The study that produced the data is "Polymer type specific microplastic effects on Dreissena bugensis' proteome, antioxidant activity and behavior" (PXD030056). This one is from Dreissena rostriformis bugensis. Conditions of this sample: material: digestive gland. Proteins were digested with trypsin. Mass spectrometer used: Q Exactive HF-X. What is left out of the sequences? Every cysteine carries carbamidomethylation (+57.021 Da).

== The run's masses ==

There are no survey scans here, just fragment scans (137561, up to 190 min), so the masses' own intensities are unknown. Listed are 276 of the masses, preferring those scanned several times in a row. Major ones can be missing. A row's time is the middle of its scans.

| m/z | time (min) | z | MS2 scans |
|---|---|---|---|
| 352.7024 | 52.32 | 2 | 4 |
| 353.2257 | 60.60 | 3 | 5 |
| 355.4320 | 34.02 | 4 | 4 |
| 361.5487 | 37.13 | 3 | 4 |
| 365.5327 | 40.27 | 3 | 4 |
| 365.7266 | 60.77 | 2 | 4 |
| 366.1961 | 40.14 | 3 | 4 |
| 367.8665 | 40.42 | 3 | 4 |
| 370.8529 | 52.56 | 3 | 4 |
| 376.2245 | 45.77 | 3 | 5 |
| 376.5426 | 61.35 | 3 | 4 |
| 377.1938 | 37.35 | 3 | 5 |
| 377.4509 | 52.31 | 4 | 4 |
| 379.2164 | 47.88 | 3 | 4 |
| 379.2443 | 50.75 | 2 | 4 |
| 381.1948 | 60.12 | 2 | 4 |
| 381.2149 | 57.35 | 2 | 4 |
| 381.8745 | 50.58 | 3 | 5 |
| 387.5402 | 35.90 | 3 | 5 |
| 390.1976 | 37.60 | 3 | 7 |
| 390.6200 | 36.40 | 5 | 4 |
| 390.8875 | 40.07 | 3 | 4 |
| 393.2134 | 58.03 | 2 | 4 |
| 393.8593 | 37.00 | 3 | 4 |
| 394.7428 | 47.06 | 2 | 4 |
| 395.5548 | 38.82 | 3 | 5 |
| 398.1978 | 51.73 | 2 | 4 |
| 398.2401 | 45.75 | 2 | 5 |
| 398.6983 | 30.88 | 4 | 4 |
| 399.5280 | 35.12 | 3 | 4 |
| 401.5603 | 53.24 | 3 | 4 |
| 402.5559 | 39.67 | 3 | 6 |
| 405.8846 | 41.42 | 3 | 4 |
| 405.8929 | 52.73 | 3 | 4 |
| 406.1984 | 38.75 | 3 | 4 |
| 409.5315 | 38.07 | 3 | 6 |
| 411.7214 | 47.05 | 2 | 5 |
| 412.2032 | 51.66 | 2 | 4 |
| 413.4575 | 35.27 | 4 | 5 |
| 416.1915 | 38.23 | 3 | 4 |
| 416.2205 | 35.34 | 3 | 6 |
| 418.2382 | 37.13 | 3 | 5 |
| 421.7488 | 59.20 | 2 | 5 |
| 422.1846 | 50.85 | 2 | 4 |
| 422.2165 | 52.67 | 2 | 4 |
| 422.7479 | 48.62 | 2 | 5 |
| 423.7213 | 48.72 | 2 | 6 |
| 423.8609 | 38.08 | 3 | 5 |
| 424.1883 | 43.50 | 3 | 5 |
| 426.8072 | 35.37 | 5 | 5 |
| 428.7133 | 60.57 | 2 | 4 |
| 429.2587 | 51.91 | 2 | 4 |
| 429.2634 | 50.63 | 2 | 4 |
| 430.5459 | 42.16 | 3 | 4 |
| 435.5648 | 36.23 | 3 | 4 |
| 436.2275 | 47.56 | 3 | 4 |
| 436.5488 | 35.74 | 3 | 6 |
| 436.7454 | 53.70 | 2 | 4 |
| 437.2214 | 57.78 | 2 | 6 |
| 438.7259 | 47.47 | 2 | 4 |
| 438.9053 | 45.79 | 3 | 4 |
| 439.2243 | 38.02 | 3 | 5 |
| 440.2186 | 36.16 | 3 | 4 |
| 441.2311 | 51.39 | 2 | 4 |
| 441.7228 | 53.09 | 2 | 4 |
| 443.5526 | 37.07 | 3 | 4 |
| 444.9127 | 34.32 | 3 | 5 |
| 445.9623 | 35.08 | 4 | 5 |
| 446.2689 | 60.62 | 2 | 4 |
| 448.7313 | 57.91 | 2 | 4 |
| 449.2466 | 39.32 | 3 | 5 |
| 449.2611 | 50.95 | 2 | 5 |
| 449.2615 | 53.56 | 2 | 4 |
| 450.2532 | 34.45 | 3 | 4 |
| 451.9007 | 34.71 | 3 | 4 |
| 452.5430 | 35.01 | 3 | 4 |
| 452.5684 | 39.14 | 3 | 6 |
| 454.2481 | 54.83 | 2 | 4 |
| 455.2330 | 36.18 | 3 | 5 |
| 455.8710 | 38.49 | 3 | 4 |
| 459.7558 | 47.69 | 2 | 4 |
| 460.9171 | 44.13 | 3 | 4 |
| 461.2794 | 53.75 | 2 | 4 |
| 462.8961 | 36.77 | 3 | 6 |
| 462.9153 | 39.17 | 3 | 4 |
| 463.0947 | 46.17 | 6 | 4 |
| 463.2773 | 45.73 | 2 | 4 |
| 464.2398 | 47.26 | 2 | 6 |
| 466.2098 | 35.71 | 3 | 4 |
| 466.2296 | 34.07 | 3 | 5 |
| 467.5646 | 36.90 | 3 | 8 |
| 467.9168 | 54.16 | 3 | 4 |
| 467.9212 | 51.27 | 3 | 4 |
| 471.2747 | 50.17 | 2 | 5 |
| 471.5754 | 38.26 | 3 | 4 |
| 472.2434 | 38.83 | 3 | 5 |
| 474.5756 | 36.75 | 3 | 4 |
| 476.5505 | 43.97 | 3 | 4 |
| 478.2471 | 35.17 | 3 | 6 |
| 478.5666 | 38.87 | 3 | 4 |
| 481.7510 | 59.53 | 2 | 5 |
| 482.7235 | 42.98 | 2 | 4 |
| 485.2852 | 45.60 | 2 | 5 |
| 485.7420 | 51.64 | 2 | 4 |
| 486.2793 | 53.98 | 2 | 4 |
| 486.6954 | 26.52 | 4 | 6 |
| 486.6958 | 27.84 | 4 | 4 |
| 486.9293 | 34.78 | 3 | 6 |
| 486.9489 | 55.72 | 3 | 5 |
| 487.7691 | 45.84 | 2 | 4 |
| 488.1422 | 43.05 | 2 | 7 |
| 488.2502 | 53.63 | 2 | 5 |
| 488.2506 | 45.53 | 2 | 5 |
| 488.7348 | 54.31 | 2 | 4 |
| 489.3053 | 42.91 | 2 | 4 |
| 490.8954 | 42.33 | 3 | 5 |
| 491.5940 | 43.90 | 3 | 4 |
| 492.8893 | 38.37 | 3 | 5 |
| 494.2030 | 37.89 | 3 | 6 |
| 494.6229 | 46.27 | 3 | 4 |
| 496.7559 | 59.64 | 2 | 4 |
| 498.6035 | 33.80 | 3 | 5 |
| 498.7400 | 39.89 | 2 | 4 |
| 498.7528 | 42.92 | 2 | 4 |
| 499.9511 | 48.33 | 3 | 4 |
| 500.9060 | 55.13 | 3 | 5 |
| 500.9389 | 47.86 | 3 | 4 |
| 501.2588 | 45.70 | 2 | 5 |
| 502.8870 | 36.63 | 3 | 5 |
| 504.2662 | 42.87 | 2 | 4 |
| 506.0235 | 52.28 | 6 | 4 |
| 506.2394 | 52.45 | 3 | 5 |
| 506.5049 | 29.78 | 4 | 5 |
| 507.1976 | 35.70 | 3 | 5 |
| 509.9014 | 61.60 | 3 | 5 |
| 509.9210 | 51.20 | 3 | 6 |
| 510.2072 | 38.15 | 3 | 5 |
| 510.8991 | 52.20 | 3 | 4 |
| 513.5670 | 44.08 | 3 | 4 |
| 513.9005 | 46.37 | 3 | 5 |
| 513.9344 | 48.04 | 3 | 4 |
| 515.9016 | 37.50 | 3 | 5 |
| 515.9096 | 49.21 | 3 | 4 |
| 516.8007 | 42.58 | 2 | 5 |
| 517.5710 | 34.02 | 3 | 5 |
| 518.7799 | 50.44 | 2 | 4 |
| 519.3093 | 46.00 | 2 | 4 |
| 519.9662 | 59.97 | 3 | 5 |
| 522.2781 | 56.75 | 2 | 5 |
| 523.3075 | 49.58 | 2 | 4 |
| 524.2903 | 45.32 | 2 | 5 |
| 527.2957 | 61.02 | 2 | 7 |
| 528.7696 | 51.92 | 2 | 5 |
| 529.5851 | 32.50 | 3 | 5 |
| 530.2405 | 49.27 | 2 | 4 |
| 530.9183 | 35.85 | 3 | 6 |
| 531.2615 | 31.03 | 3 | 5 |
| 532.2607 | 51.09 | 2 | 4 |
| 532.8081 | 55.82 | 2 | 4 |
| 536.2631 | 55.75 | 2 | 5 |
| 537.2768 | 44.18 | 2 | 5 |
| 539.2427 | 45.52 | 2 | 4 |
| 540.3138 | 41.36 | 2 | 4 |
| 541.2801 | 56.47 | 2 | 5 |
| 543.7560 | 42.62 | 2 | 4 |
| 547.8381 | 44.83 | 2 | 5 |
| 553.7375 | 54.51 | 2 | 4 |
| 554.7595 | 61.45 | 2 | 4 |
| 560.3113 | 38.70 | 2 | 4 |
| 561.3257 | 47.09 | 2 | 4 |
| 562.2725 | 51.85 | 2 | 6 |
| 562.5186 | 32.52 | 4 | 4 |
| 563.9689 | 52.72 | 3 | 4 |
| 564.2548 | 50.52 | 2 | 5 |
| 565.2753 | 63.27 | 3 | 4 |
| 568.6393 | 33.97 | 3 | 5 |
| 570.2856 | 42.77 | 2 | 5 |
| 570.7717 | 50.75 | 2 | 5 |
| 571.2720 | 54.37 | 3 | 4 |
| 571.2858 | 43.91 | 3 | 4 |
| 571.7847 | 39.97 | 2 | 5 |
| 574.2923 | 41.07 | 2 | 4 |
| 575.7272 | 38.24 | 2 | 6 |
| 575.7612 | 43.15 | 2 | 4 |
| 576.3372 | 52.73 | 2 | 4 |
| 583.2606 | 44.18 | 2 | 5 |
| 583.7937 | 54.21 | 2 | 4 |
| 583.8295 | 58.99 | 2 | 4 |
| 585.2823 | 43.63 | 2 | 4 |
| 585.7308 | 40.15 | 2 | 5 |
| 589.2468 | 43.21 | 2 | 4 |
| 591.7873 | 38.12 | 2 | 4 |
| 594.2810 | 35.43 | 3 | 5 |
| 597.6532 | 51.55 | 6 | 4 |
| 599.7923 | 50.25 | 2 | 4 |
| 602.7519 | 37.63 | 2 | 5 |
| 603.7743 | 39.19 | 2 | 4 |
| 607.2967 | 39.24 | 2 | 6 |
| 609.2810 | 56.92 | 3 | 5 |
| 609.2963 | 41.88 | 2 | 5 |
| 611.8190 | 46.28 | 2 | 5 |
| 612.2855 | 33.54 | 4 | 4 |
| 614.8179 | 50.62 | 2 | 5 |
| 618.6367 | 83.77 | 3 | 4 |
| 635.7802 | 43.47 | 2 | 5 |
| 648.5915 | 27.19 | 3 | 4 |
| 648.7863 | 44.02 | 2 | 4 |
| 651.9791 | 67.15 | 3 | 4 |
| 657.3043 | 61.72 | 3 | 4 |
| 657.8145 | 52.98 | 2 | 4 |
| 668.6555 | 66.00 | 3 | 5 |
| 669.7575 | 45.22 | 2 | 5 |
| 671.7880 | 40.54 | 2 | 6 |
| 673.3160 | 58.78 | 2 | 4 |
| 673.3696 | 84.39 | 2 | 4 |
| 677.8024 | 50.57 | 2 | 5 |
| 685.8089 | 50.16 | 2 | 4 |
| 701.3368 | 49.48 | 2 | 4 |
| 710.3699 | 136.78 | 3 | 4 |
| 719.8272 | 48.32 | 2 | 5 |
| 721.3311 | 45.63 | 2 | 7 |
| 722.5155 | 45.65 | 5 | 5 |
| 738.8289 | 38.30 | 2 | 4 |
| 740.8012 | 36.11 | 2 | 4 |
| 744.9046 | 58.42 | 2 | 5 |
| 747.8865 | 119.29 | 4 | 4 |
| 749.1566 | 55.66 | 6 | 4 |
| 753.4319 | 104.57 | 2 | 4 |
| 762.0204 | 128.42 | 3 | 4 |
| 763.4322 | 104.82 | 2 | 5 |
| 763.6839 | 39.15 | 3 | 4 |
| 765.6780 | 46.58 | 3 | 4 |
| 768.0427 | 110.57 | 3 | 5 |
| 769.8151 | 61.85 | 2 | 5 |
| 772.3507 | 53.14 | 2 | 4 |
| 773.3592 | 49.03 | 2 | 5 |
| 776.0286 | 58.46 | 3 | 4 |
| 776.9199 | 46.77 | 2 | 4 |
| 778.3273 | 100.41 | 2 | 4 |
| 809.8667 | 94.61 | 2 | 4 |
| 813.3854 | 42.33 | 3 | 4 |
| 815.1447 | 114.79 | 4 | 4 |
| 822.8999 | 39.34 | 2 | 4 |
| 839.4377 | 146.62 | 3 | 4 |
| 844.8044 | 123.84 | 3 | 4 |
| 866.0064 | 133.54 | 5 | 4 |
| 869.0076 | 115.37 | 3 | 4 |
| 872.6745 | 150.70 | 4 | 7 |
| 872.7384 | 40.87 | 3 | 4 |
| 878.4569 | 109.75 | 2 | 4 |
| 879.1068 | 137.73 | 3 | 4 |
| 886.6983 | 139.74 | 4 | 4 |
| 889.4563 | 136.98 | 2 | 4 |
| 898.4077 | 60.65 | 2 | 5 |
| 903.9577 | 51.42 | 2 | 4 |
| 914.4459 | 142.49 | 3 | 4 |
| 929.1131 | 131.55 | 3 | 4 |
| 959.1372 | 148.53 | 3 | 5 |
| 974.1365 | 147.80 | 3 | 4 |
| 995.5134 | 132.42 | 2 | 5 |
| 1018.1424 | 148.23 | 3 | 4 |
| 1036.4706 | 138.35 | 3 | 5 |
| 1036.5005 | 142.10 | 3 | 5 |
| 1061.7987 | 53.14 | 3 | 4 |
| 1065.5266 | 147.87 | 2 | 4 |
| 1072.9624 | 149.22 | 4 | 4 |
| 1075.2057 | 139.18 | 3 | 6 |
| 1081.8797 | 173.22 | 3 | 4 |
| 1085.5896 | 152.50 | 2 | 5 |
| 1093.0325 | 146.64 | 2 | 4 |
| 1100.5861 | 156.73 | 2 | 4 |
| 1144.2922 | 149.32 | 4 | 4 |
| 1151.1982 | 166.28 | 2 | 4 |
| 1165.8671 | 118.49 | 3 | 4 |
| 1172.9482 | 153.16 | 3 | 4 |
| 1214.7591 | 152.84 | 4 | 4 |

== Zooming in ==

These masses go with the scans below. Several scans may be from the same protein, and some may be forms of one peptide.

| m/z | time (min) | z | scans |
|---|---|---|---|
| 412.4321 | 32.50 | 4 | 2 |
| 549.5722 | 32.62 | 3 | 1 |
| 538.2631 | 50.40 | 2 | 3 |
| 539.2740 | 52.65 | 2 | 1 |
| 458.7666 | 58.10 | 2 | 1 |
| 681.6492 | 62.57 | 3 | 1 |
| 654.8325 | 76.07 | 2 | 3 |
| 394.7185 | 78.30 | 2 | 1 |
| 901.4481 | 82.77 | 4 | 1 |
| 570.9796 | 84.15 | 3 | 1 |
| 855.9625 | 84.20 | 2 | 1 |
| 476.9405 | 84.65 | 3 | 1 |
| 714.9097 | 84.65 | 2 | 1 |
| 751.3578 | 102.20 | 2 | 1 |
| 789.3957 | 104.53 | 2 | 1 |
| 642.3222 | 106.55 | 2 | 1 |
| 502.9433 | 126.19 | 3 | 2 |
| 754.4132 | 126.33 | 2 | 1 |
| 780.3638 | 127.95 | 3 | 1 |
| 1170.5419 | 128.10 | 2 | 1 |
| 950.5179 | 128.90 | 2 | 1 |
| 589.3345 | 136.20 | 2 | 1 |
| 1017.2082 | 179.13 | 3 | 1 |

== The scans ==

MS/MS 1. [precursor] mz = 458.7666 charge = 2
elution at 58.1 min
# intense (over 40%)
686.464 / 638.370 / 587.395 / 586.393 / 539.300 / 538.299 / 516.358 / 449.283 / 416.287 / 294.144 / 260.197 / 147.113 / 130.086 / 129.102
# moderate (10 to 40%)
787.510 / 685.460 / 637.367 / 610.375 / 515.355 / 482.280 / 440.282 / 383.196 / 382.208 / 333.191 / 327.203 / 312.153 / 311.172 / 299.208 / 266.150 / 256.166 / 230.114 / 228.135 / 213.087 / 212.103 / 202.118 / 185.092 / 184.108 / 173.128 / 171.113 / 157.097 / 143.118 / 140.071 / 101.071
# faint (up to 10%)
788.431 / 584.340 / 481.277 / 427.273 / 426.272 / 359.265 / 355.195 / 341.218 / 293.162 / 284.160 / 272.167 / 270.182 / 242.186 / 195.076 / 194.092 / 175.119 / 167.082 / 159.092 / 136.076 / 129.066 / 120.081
Fragment ions:
147.11 y(1)
129.10 y(1)-H2O
130.09 y(1)-NH3
299.21 b(3)
333.19 y(2)
584.34 b(6)
788.43 y(7)
284.16 b(6)-NH3++
159.09 imm. W
Call: KGIIGDWK
P(correct): 60%

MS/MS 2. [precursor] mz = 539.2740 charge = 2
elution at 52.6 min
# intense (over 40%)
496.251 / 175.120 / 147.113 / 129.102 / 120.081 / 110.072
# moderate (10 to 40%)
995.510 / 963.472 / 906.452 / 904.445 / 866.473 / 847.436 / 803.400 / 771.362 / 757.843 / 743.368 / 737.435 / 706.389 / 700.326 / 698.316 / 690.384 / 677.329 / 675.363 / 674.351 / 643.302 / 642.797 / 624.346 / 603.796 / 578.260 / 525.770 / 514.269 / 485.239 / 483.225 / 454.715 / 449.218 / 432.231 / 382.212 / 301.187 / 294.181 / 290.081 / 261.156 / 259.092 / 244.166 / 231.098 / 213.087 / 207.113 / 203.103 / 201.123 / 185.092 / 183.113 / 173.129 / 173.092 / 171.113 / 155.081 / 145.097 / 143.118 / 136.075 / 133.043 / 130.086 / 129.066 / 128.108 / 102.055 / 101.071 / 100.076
Fragment ions:
129.10 y(1)-H2O
147.11 y(1)
301.19 y(3)
904.45 y(8)
130.09 y(1)-NH3
674.35 y(6)
803.40 y(7)
145.10 a(2)
102.06 imm. E
173.09 b(2)
244.17 y(2)
432.23 y(4)
155.08 b(2)-H2O
Call: ATTEELMGPK isolated at M+1
P(correct): 90%

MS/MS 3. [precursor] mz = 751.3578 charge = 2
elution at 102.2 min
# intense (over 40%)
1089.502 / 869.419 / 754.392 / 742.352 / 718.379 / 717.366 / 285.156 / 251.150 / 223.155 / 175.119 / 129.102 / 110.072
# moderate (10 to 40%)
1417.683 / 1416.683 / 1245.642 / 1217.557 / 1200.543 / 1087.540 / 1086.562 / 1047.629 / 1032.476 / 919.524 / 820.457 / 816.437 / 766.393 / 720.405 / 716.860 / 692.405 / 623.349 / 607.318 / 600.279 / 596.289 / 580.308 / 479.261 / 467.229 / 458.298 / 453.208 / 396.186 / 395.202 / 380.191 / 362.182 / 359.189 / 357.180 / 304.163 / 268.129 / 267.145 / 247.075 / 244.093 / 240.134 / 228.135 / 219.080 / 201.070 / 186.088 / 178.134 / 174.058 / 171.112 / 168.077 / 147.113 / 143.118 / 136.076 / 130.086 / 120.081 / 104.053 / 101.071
Fragment ions:
1089.50 y(9)
175.12 y(1)
754.39 y(6)
742.35 precursor-H2O++
285.16 b(3)
869.42 y(7)
104.05 imm. M
186.09 b(2)
1200.54 y(10)-NH3
268.13 b(3)-NH3
623.35 y(5)
136.08 imm. Y
120.08 imm. F
1032.48 y(8)
101.07 a(1)
1217.56 y(10)
168.08 b(2)-H2O
453.21 b(5)-NH3
396.19 b(4)-NH3
267.15 b(3)-H2O
600.28 y(10)-H2O++
395.20 b(4)-H2O
Call: QGVQGYDMSTFIR
P(correct): 99%
Probably co-isolated: HIEVQILGDSAGNVVHLYER (3+), giving b(2) 251.15, y(2) 304.16, b(3) 380.19, b(4) 479.26, y(4) 580.31, b(5) 607.32, y(5) 717.37, b(6) 720.41, y(6) 816.44, y(9) 1086.56, y(13) 1416.68

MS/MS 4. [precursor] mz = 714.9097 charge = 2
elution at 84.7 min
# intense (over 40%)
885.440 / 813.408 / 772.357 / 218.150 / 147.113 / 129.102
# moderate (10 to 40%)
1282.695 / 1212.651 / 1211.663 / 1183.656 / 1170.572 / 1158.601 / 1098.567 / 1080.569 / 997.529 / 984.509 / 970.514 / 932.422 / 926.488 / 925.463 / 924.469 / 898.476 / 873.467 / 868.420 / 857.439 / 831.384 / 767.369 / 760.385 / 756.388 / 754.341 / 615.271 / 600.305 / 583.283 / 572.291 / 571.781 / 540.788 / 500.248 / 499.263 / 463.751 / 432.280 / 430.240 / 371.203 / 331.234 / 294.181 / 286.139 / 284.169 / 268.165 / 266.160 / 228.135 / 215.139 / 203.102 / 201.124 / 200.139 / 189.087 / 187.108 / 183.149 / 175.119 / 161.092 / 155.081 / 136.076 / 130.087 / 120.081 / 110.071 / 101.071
Fragment ions:
813.41 b(7)
129.10 y(1)-H2O
147.11 y(1)
218.15 y(2)
926.49 b(8)
1080.57 b(10)-H2O
130.09 y(1)-NH3
615.27 b(5)
1098.57 b(10)
997.53 b(9)
463.75 b(8)++
201.12 y(2)-NH3
331.23 y(3)
1211.66 b(11)
200.14 y(2)-H2O
500.25 b(4)
432.28 y(4)
1282.70 b(12)
499.26 b(9)++
540.79 b(10)-H2O++
Call: IRDDDVVLATLAK
P(correct): 99%

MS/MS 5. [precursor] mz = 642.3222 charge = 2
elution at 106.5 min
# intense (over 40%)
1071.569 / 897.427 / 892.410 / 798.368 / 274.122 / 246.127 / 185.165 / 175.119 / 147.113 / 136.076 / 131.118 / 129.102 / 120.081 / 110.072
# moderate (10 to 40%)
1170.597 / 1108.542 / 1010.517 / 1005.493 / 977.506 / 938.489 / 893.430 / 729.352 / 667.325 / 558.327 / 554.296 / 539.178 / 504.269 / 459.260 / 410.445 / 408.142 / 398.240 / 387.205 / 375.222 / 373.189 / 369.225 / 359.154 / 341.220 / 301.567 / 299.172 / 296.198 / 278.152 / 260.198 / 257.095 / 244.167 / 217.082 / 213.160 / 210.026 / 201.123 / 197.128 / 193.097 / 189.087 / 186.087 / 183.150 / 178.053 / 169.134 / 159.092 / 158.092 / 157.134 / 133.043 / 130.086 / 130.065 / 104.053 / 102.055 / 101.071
Fragment ions:
129.10 y(1)-H2O
274.12 b(2)
136.08 imm. Y
147.11 y(1)
246.13 a(2)
798.37 y(6)
897.43 y(7)
1010.52 y(8)
667.33 y(5)
260.20 y(2)
130.09 y(1)-NH3
104.05 imm. M
539.18 int MYED
102.06 imm. E
373.19 int CLV
133.04 imm. C(cam)
387.21 b(3)
375.22 y(3)
408.14 int YED
504.27 y(4)
Call: ICLVMYEDLK
P(correct): 99%

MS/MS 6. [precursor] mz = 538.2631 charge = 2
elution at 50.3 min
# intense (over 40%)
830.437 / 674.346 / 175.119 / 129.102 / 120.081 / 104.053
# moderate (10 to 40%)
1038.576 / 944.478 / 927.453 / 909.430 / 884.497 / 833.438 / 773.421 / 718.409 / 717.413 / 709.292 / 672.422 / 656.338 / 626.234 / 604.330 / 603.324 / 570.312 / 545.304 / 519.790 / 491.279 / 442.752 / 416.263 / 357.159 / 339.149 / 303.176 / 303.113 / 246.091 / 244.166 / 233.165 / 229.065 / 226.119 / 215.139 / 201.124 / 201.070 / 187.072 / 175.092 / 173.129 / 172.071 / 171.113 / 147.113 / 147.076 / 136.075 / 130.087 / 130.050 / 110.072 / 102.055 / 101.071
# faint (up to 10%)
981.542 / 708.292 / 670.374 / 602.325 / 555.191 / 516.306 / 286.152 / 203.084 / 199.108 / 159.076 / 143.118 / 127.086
Fragment ions:
674.35 y(5)
830.44 y(7)
104.05 imm. M
175.12 y(1)
545.30 y(4)
944.48 y(8)
303.11 b(3)
416.26 y(3)
246.09 b(2)
102.06 imm. E
773.42 y(6)
927.45 y(8)-NH3
229.07 b(2)-NH3
303.18 y(2)
656.34 y(5)-H2O
101.07 imm. Q
286.15 y(2)-NH3
Call: MNGVQ[Deamidated]EIQR
P(correct): 99%

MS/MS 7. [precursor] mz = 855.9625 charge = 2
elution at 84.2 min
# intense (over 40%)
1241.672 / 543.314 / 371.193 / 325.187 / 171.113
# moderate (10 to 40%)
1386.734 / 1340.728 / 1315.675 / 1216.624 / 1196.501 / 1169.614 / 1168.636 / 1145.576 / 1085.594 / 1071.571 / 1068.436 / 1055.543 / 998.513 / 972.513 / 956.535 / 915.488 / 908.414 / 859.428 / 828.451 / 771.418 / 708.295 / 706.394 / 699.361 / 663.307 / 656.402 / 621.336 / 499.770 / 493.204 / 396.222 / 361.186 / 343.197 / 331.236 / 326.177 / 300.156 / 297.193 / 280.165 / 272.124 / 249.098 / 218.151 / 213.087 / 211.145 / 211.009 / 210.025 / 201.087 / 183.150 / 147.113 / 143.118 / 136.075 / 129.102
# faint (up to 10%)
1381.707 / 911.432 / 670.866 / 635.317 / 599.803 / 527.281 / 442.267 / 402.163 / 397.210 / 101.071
Fragment ions:
543.31 y(5)
371.19 b(4)
1241.67 y(12)
171.11 b(2)
300.16 b(3)
129.10 y(1)-H2O
183.15 int IP-CO
211.15 int IP
656.40 y(6)
218.15 y(2)
828.45 y(8)
1071.57 y(10)
1055.54 b(11)
331.24 y(3)
147.11 y(1)
143.12 a(2)
1168.64 b(12)
1340.73 y(13)
956.54 y(9)
213.09 int PD
272.12 int AEA
343.20 a(4)
201.09 int AE
771.42 y(7)
706.39 y(14)++
621.34 y(12)++
670.87 y(13)++
527.28 b(6)
397.21 int PDLA
Call: VAEAVGIDKGDIPDLAK
P(correct): 99%

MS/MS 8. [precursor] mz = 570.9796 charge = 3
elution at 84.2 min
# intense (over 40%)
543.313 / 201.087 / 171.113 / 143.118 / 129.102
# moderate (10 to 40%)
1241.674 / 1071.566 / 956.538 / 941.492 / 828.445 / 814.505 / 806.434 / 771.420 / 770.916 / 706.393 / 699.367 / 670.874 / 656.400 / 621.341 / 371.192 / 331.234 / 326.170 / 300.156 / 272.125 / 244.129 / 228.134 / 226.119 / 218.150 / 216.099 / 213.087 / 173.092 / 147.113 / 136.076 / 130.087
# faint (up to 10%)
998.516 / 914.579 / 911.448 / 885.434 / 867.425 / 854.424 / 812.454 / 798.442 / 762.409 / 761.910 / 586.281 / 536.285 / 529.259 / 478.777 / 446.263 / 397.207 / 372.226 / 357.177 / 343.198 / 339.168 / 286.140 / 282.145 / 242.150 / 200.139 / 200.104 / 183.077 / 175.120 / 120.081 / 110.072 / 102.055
The same neutral mass as scan 7, in a different charge state and at about the same time. Shared peaks include scan 7's y(7), y(8), y(9), y(10), y(12), y(12)++, y(13)++ and y(14)++.
Fragment ions:
143.12 a(2)
171.11 b(2)
543.31 y(5)
129.10 y(1)-H2O
201.09 int AE
147.11 y(1)
828.45 y(8)
272.13 int AEA
218.15 y(2)
621.34 y(12)++
1071.57 y(10)
331.23 y(3)
656.40 y(6)
300.16 b(3)
806.43 y(16)++
771.42 y(7)
130.09 y(1)-NH3
670.87 y(13)++
213.09 int PD
956.54 y(9)
371.19 b(4)
770.92 y(15)++
173.09 int AE-CO
706.39 y(14)++
326.17 int DIP
1241.67 y(12)
228.13 int AVG
244.13 int DK
282.15 b(3)-H2O
397.21 int PDLA
200.14 y(2)-H2O
536.29 y(10)++
183.08 int AE-H2O
478.78 y(9)++
102.06 imm. E
357.18 int EAVG
762.41 y(15)-NH3++
446.26 y(4)
343.20 a(4)
761.91 y(15)-H2O++
286.14 int GID
Call: VAEAVGIDKGDIPDLAK
P(correct): 99%

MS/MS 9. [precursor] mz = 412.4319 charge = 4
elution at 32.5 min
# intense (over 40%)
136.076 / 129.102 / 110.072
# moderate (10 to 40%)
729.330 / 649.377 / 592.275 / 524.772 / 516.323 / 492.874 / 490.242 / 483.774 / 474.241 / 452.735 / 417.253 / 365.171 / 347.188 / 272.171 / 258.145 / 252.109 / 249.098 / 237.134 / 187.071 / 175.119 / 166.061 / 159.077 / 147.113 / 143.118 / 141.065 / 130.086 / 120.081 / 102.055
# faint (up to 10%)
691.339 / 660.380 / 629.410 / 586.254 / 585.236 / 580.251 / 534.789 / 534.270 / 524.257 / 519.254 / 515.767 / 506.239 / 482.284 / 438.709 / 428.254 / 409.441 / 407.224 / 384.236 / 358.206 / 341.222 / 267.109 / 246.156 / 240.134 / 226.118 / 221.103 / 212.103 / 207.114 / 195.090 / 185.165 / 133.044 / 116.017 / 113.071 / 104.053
Fragment ions:
110.07 imm. H
129.10 y(1)-H2O
120.08 imm. F
147.11 y(1)
130.09 y(1)-NH3
102.06 imm. E
492.87 y(12)+++
592.28 y(5)
258.15 y(2)-H2O
729.33 y(6)
365.17 y(6)++
347.19 y(3)
143.12 a(2)
585.24 b(10)++
438.71 y(7)++
133.04 imm. C(cam)
506.24 b(5)-H2O
104.05 imm. M
Call: AVHESCSFHNMAEK
P(correct): 99%

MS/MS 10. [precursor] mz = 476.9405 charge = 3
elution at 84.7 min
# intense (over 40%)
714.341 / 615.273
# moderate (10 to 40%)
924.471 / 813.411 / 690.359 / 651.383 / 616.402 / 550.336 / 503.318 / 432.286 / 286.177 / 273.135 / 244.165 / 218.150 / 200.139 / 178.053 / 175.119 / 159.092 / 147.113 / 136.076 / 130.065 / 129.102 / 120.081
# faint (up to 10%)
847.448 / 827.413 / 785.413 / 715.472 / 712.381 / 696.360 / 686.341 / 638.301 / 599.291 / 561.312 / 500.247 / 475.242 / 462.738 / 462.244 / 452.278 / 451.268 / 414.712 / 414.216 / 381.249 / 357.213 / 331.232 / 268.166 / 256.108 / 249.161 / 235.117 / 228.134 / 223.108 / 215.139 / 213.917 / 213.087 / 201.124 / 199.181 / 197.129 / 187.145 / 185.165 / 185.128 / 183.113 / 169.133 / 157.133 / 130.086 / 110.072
Same neutral mass as scan 4, in a different charge state and at about the same time. The peaks in common include scan 4's b(4), b(5), b(7), y(1), y(2), y(3) and y(4).
Fragment ions:
615.27 b(5)
714.34 b(6)
616.40 y(6)
503.32 y(5)
813.41 b(7)
129.10 y(1)-H2O
286.18 int LAT
218.15 y(2)
432.29 y(4)
147.11 y(1)
200.14 y(2)-H2O
268.17 int LAT-H2O
715.47 y(7)
785.41 a(7)
201.12 y(2)-NH3
331.23 y(3)
500.25 b(4)
185.13 int LA
130.09 y(1)-NH3
157.13 int LA-CO
197.13 int TL-H2O
215.14 int TL
357.21 int ATLA
187.15 int TL-CO
Call: IRDDDVVLATLAK
P(correct): 99%

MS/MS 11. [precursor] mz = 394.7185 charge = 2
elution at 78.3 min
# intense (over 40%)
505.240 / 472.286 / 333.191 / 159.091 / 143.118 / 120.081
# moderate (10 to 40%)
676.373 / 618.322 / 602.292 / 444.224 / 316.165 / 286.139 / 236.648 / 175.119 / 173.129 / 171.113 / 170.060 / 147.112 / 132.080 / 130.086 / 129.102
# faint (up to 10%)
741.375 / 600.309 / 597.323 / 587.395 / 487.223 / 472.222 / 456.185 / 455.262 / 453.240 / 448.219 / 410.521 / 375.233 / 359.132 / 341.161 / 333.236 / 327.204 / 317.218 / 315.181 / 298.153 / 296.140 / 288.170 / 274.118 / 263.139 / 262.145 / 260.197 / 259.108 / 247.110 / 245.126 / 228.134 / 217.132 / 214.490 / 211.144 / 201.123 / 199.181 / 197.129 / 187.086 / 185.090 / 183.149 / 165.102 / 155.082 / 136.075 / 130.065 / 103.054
Fragment ions:
143.12 a(2)
159.09 imm. W
333.19 y(2)
505.24 y(4)
618.32 y(5)
129.10 y(1)-H2O
147.11 y(1)
171.11 b(2)
286.14 int IGD
130.09 y(1)-NH3
316.17 y(2)-NH3
448.22 y(3)
359.13 int GDW
315.18 y(2)-H2O
600.31 y(5)-H2O
Call: GIIGDWK
P(correct): 98%

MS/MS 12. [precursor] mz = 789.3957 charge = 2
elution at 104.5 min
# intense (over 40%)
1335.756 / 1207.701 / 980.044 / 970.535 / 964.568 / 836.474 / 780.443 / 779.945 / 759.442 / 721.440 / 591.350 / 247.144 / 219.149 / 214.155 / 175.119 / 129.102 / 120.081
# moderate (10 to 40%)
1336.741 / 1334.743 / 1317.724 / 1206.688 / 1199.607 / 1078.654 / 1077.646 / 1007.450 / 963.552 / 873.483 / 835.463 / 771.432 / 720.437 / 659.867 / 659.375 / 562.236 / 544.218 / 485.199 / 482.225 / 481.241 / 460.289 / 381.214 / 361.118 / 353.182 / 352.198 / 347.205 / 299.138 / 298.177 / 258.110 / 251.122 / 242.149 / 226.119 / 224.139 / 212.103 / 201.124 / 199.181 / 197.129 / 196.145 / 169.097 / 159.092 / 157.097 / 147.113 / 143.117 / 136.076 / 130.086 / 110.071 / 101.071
Fragment ions:
591.35 y(5)
120.08 imm. F
759.44 y(7)
129.10 y(1)-H2O
970.54 y(9)
219.15 a(2)
247.14 b(2)
147.11 y(1)
381.21 y(3)
130.09 y(1)-NH3
873.48 y(8)
361.12 int MDN
298.18 int PLS
1199.61 y(11)
Call: VFMDNPNPAPLSFK isolated at M+1
P(correct): 99%

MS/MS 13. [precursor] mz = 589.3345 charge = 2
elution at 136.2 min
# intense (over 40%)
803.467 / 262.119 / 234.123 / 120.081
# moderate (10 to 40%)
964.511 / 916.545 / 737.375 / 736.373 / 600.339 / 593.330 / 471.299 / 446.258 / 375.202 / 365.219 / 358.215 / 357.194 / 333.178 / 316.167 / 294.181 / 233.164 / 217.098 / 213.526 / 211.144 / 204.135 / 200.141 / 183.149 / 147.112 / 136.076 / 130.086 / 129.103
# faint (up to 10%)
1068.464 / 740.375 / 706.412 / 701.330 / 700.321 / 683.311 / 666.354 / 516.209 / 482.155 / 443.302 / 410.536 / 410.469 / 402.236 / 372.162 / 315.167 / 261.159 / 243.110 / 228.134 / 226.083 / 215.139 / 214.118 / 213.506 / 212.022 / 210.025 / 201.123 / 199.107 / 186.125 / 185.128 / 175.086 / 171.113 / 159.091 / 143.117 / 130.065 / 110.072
Fragment ions:
234.12 a(2)
803.47 y(7)
120.08 imm. F
262.12 b(2)
375.20 b(3)
358.22 int FLP
129.10 y(1)-H2O
211.14 int LP
593.33 y(5)
471.30 int FLPL
147.11 y(1)
446.26 y(4)
233.16 int FL-CO
204.14 y(2)
130.09 y(1)-NH3
916.55 y(8)
183.15 int LP-CO
333.18 y(3)
600.34 int PLFIE
357.19 b(3)-H2O
315.17 y(3)-H2O
706.41 y(6)
261.16 int FL
402.24 y(7)++
186.13 y(2)-H2O
Call: NFLPLFIEGK
P(correct): 99%

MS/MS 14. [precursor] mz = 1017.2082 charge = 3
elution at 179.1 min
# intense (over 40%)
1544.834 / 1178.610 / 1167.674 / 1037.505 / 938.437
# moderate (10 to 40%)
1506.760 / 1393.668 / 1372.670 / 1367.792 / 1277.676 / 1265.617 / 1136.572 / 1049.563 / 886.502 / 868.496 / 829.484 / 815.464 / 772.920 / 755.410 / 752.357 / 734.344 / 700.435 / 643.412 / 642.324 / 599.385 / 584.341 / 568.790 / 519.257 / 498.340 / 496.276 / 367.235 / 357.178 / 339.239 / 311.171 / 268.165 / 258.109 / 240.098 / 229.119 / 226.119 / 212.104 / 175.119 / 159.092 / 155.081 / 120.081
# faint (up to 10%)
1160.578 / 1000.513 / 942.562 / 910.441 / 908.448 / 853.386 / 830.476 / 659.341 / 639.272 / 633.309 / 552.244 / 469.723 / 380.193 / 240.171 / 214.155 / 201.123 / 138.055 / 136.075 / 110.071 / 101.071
Fragment ions:
1167.67 y(10)
868.50 b(7)
1372.67 b(11)
755.41 b(6)
175.12 y(1)
642.32 b(5)
584.34 y(10)++
1367.79 y(12)
829.48 y(7)
643.41 y(5)
136.08 imm. Y
101.07 imm. Q
110.07 imm. H
942.56 y(8)
830.48 y(15)-H2O++
Call: HLDYLLLCTNEPNVSIPQLADLLIER
P(correct): 90%

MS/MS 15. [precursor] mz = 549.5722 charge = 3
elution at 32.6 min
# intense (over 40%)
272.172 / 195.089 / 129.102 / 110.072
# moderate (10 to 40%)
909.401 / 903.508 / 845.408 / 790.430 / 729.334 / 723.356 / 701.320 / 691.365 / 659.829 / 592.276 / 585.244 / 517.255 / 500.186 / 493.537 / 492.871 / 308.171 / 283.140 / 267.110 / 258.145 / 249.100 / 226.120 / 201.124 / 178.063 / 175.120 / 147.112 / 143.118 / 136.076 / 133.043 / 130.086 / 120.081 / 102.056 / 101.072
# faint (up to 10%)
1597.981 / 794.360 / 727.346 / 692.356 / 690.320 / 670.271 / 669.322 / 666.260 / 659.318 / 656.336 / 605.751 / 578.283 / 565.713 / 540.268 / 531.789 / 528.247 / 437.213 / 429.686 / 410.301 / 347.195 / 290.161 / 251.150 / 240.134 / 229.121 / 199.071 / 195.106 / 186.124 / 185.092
Same neutral mass as scan 9, in a different charge state and at about the same time. Shared peaks include that scan's b(10)++, y(1), y(3), y(5), y(6) and y(12)+++.
Fragment ions:
110.07 imm. H
129.10 y(1)-H2O
308.17 b(3)
147.11 y(1)
130.09 y(1)-NH3
143.12 a(2)
492.87 y(12)+++
102.06 imm. E
120.08 imm. F
585.24 b(10)++
729.33 y(6)
592.28 y(5)
133.04 imm. C(cam)
258.15 y(2)-H2O
290.16 b(3)-H2O
437.21 b(4)
605.75 y(10)++
666.26 b(6)-H2O
347.20 y(3)
670.27 y(11)++
Call: AVHESCSFHNMAEK
P(correct): 99%

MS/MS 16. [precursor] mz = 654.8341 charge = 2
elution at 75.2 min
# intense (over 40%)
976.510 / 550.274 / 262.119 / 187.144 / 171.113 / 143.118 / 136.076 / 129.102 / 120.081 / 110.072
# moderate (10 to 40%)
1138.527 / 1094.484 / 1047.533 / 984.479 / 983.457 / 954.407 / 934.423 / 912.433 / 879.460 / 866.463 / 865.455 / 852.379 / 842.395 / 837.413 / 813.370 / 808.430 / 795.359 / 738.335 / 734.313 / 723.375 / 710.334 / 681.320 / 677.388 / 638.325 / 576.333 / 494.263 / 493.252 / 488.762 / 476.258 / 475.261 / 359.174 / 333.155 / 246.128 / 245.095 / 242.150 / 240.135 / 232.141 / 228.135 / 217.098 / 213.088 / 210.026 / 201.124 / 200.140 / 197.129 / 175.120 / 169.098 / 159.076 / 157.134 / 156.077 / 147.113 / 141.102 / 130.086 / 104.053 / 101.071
Fragment ions:
262.12 b(2)
120.08 imm. F
976.51 y(10)
129.10 y(1)-H2O
808.43 y(8)
879.46 y(9)
147.11 y(1)
677.39 y(7)
488.76 y(10)++
104.05 imm. M
333.16 b(3)
1047.53 y(11)
245.10 b(2)-NH3
576.33 y(6)
130.09 y(1)-NH3
240.14 int APA
Call: FNAPAMTSGATLK
P(correct): 99%

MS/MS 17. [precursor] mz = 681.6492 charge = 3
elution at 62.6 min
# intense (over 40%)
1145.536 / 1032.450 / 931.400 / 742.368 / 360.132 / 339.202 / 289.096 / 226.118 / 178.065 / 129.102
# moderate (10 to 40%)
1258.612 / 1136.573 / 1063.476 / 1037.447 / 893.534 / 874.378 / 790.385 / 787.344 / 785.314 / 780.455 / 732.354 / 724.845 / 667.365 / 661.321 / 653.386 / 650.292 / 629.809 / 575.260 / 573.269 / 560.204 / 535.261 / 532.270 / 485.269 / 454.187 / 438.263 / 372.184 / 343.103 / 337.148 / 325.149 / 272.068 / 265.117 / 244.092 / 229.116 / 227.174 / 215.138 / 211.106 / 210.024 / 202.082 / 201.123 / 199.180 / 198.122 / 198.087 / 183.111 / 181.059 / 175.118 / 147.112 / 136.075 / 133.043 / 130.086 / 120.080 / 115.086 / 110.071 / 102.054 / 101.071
Fragment ions:
1032.45 y(9)
226.12 int PQ
1145.54 y(10)
742.37 y(13)++
289.10 b(2)
931.40 y(8)
360.13 b(3)
339.20 int PQI
133.04 a(1)
201.12 int TV
175.12 y(1)
1258.61 y(11)
535.26 y(4)
199.18 int IL-CO
560.20 b(5)
573.27 y(10)++
272.07 b(2)-NH3
110.07 imm. H
183.11 int TV-H2O
343.10 b(3)-NH3
787.34 y(6)
102.05 imm. E
101.07 imm. Q
785.31 b(7)
650.29 y(5)
227.17 int IL
874.38 y(7)
198.12 int PQ-CO
629.81 y(11)++
215.14 int LT
Call: CQAAEPQILTGSHDCTVR
P(correct): 99%

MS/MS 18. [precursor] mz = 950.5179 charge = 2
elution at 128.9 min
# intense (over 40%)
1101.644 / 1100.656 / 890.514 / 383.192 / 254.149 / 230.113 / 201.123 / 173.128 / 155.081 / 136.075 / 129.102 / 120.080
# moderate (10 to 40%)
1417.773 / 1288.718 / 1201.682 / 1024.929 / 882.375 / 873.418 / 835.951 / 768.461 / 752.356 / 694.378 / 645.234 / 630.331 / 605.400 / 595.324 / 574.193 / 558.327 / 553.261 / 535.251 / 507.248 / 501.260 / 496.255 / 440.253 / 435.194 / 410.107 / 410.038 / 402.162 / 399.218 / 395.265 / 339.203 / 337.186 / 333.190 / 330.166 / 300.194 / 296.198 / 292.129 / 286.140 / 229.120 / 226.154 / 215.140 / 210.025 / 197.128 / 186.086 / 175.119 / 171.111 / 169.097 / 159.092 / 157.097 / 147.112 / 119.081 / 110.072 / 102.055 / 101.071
Fragment ions:
1100.66 y(9)
383.19 int PGVE
129.10 y(1)-H2O
890.51 y(7)
230.11 b(2)
254.15 int PGV
136.08 imm. Y
496.26 y(3)
835.95 y(15)++
1288.72 y(11)
1201.68 y(10)
333.19 y(2)
159.09 imm. W
395.27 int PVVV
1417.77 y(12)
595.32 y(4)
147.11 y(1)
558.33 int PVVVY
102.06 imm. E
101.07 imm. Q
605.40 int PLPVVV
296.20 int PVV
286.14 int GVE
Call: TQPGVESTPLPVVVYWK
P(correct): 99%

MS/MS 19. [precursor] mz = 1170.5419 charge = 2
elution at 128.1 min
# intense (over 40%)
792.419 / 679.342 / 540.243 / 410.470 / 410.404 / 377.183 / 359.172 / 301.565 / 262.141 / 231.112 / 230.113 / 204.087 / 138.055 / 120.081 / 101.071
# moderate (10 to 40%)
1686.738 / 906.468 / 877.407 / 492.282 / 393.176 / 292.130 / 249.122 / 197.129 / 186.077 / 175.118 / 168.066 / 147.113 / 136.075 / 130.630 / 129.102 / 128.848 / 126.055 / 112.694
Fragment ions:
679.34 y(6)
359.17 b(3)-H2O
377.18 b(3)
101.07 imm. Q
120.08 imm. F
540.24 b(4)
792.42 y(7)
262.14 y(2)
230.11 int TQ
231.11 b(2)-H2O
906.47 y(8)
249.12 b(2)
136.08 imm. Y
147.11 y(1)
292.13 int QY
129.10 y(1)-H2O
1686.74 y(15)
393.18 int TQY
Call: FTQYLASNNCSFNLGNFVDK isolated at M+1
P(correct): 90%

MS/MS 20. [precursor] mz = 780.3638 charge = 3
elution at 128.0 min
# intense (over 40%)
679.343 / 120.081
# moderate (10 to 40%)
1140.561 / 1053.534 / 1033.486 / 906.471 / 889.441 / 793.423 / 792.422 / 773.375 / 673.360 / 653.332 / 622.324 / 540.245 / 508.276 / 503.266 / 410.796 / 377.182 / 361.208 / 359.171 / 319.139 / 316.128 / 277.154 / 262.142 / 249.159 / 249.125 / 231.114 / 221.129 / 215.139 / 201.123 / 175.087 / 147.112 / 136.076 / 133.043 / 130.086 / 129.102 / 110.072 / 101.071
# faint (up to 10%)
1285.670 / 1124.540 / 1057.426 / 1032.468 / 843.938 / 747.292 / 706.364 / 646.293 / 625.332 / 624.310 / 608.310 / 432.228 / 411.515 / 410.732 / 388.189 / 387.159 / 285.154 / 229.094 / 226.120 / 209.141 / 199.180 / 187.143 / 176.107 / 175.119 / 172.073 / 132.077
Fragment ions:
120.08 imm. F
679.34 y(6)
906.47 y(8)
136.08 imm. Y
262.14 y(2)
129.10 y(1)-H2O
101.07 imm. Q
359.17 b(3)-H2O
377.18 b(3)
147.11 y(1)
1140.56 y(10)
508.28 y(4)
319.14 int GNF
792.42 y(7)
133.04 imm. C(cam)
231.11 b(2)-H2O
622.32 y(5)
130.09 y(1)-NH3
221.13 a(2)
1053.53 y(9)
249.13 b(2)
361.21 y(3)
277.15 int YL
249.16 int YL-CO
889.44 y(8)-NH3
540.25 b(4)
316.13 int SNN
653.33 b(5)
387.16 int ASNN
625.33 a(5)
285.15 int NLG
706.36 b(6)-H2O
229.09 int NN
172.07 int GN
Call: FTQYLASNNCSFNLGNFVDK
P(correct): 99%

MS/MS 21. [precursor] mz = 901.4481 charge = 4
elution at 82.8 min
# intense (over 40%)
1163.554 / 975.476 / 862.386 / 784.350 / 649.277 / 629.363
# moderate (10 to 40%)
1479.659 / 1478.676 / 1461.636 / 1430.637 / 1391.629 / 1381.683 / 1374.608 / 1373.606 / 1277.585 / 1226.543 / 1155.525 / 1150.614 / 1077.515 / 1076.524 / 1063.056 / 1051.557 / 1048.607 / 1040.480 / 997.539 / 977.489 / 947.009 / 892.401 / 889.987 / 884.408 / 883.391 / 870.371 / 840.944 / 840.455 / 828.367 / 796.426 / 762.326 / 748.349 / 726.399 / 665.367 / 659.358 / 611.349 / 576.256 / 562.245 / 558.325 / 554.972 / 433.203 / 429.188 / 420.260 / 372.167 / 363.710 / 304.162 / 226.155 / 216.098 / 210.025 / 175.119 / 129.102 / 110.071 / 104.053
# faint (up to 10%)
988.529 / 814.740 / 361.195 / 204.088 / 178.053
Fragment ions:
649.28 y(5)
629.36 b(7)
862.39 y(7)
1163.55 y(10)
975.48 y(8)
1076.52 y(9)
889.99 b(19)++
840.46 b(18)++
748.35 y(6)
175.12 y(1)
947.01 b(20)++
562.25 y(4)
665.37 b(21)+++
611.35 b(7)-H2O
997.54 b(21)++
420.26 int PPPK
1277.59 y(11)
304.16 y(2)
1048.61 b(11)
1478.68 y(13)
1374.61 y(12)-NH3
226.16 int PK
363.71 b(8)++
1381.68 y(26)-H2O++
433.20 y(3)
1063.06 b(22)++
104.05 imm. M
558.33 b(6)
216.10 int NT
1391.63 y(12)
1373.61 y(12)-H2O
1461.64 y(13)-NH3
796.43 b(17)-NH3++
988.53 b(21)-H2O++
Call: KGTATVAPPPKPAGFSTAVNTMSNNSTINVSEEER
P(correct): 99%

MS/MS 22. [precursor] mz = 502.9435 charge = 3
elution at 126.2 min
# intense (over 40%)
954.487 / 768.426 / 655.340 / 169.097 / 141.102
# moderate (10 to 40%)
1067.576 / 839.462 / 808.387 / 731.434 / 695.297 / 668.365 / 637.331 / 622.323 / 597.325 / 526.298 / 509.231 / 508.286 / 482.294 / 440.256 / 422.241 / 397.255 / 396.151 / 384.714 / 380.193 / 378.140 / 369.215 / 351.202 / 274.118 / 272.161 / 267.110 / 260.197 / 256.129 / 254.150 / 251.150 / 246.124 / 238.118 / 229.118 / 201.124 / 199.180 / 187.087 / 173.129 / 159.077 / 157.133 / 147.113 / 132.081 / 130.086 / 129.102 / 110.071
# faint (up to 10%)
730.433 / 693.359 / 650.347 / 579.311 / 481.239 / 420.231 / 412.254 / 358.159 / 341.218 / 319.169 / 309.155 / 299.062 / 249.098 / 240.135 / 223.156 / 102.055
Fragment ions:
655.34 y(5)
141.10 a(2)
169.10 b(2)
954.49 y(8)
768.43 y(6)
397.26 y(3)
526.30 y(4)
396.15 int EEH
254.15 int ASL-H2O
839.46 y(7)
369.22 int PASL
256.13 int PAS
668.37 b(7)
260.20 y(2)
597.33 int PASLLD
110.07 imm. H
637.33 y(5)-H2O
147.11 y(1)
251.15 int HL
1067.58 y(9)
201.12 int SL
173.13 int SL-CO
378.14 int EEH-H2O
238.12 int PAS-H2O
229.12 int LD
267.11 int EH
422.24 b(5)-H2O
508.29 y(4)-H2O
440.26 b(5)
159.08 int AS
272.16 int ASL
384.71 y(6)++
380.19 int EHL
129.10 y(1)-H2O
130.09 y(1)-NH3
482.29 int PASLL
420.23 y(7)++
319.17 y(5)-H2O++
102.06 imm. E
223.16 int HL-CO
412.25 a(5)
240.14 b(3)
309.16 b(4)-H2O
249.10 int EH-H2O
650.35 b(7)-H2O
Call: APASLLDALEEHLK
P(correct): 99%

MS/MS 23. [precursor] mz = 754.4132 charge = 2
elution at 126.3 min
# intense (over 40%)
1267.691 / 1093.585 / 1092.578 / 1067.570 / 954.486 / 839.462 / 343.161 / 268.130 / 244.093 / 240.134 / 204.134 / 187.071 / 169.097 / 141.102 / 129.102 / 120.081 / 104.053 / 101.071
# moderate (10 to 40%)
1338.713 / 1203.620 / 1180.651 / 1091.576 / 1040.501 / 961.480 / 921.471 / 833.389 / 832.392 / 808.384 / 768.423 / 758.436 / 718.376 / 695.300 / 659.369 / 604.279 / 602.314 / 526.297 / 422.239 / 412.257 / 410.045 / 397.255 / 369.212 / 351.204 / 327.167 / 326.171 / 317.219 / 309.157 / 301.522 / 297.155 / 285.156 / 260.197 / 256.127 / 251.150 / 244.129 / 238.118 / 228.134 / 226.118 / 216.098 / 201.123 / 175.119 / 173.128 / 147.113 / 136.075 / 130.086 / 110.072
Fragment ions:
169.10 b(2)
129.10 y(1)-H2O
954.49 y(8)
240.13 b(3)
1067.57 y(9)
141.10 a(2)
187.07 int DA
1267.69 y(11)
839.46 y(7)
397.26 y(3)
147.11 y(1)
768.42 y(6)
256.13 int PAS
260.20 y(2)
309.16 b(4)-H2O
110.07 imm. H
1180.65 y(10)
327.17 b(4)
238.12 int PAS-H2O
1338.71 y(12)
526.30 y(4)
201.12 int SL
369.21 int PASL
422.24 b(5)-H2O
251.15 int HL
130.09 y(1)-NH3
173.13 int SL-CO
Call: APASLLDALEEHLK isolated at M+1
P(correct): 99%

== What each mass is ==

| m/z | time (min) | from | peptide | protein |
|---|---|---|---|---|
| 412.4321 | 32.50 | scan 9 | AVHESCSFHNMAEK | Sulfotransferase domain-containing protein (A0A9D4I1T5) |
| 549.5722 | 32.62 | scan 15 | AVHESCSFHNMAEK | Sulfotransferase domain-containing protein (A0A9D4I1T5) |
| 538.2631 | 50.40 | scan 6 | MNGVQ[Deamidated]EIQR | a variant or close relative of Sulfotransferase domain-containing protein (A0A9D4I1T5) |
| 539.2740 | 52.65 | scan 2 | ATTEELMGPK isolated at M+1 | ENTH domain-containing protein (A0A9D4CLV6) |
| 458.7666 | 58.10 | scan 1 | KGIIGDWK (uncertain) | Sulfotransferase domain-containing protein (A0A9D4I1T5), if the peptide is right |
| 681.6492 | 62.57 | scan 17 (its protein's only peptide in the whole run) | CQAAEPQILTGSHDCTVR | Pleiotropic regulator 1 (A0A9D4K584) (rests on one peptide) |
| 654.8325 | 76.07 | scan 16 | FNAPAMTSGATLK | F-BAR domain only protein 2 (A0A9D4KZV8) |
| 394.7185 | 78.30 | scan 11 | GIIGDWK | Sulfotransferase domain-containing protein (A0A9D4I1T5) |
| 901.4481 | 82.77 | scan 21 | KGTATVAPPPKPAGFSTAVNTMSNNSTINVSEEER | ENTH domain-containing protein (A0A9D4CLV6) |
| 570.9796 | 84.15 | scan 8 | VAEAVGIDKGDIPDLAK | ENTH domain-containing protein (A0A9D4CLV6) |
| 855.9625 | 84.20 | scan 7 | VAEAVGIDKGDIPDLAK | ENTH domain-containing protein (A0A9D4CLV6) |
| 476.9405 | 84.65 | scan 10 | IRDDDVVLATLAK | Sulfotransferase domain-containing protein (A0A9D4I1T5) |
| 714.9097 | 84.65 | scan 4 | IRDDDVVLATLAK | Sulfotransferase domain-containing protein (A0A9D4I1T5) |
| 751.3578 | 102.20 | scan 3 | QGVQGYDMSTFIR | ENTH domain-containing protein (A0A9D4CLV6) |
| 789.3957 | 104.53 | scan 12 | VFMDNPNPAPLSFK isolated at M+1 | F-BAR domain only protein 2 (A0A9D4KZV8) |
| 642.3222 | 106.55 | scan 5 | ICLVMYEDLK | Sulfotransferase domain-containing protein (A0A9D4I1T5) |
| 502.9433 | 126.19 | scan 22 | APASLLDALEEHLK | ENTH domain-containing protein (A0A9D4CLV6) |
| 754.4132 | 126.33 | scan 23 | APASLLDALEEHLK isolated at M+1 | ENTH domain-containing protein (A0A9D4CLV6) |
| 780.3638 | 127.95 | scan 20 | FTQYLASNNCSFNLGNFVDK | ENTH domain-containing protein (A0A9D4CLV6) |
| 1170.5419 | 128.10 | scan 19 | FTQYLASNNCSFNLGNFVDK isolated at M+1 | ENTH domain-containing protein (A0A9D4CLV6) |
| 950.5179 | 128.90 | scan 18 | TQPGVESTPLPVVVYWK | F-BAR domain only protein 2 (A0A9D4KZV8) |
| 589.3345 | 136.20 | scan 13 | NFLPLFIEGK | Sulfotransferase domain-containing protein (A0A9D4I1T5) |
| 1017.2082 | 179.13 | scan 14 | HLDYLLLCTNEPNVSIPQLADLLIER | ENTH domain-containing protein (A0A9D4CLV6) |

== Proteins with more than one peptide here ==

- Scans 2, 3, 7, 8, 14, 19, 20, 21, 22 and 23: 7 peptides of ENTH domain-containing protein (DPMN_052383, A0A9D4CLV6, Dreissena polymorpha). These scans cover residues 32-41, 44-69, 96-128, 257-287 and 293-327 of its 621 residues.
- Scans 4, 5, 6, 9, 10, 11, 13 and 15: 6 peptides of Sulfotransferase domain-containing protein (DPMN_045921, A0A9D4I1T5, Dreissena polymorpha) or of its close relatives. Scan 1 may belong here too.
- Scans 12, 16 and 18: 3 peptides of F-BAR domain only protein 2 (DPMN_091440, A0A9D4KZV8, Dreissena polymorpha). These scans cover residues 657-670, 736-752 and 766-778 of its 877 residues.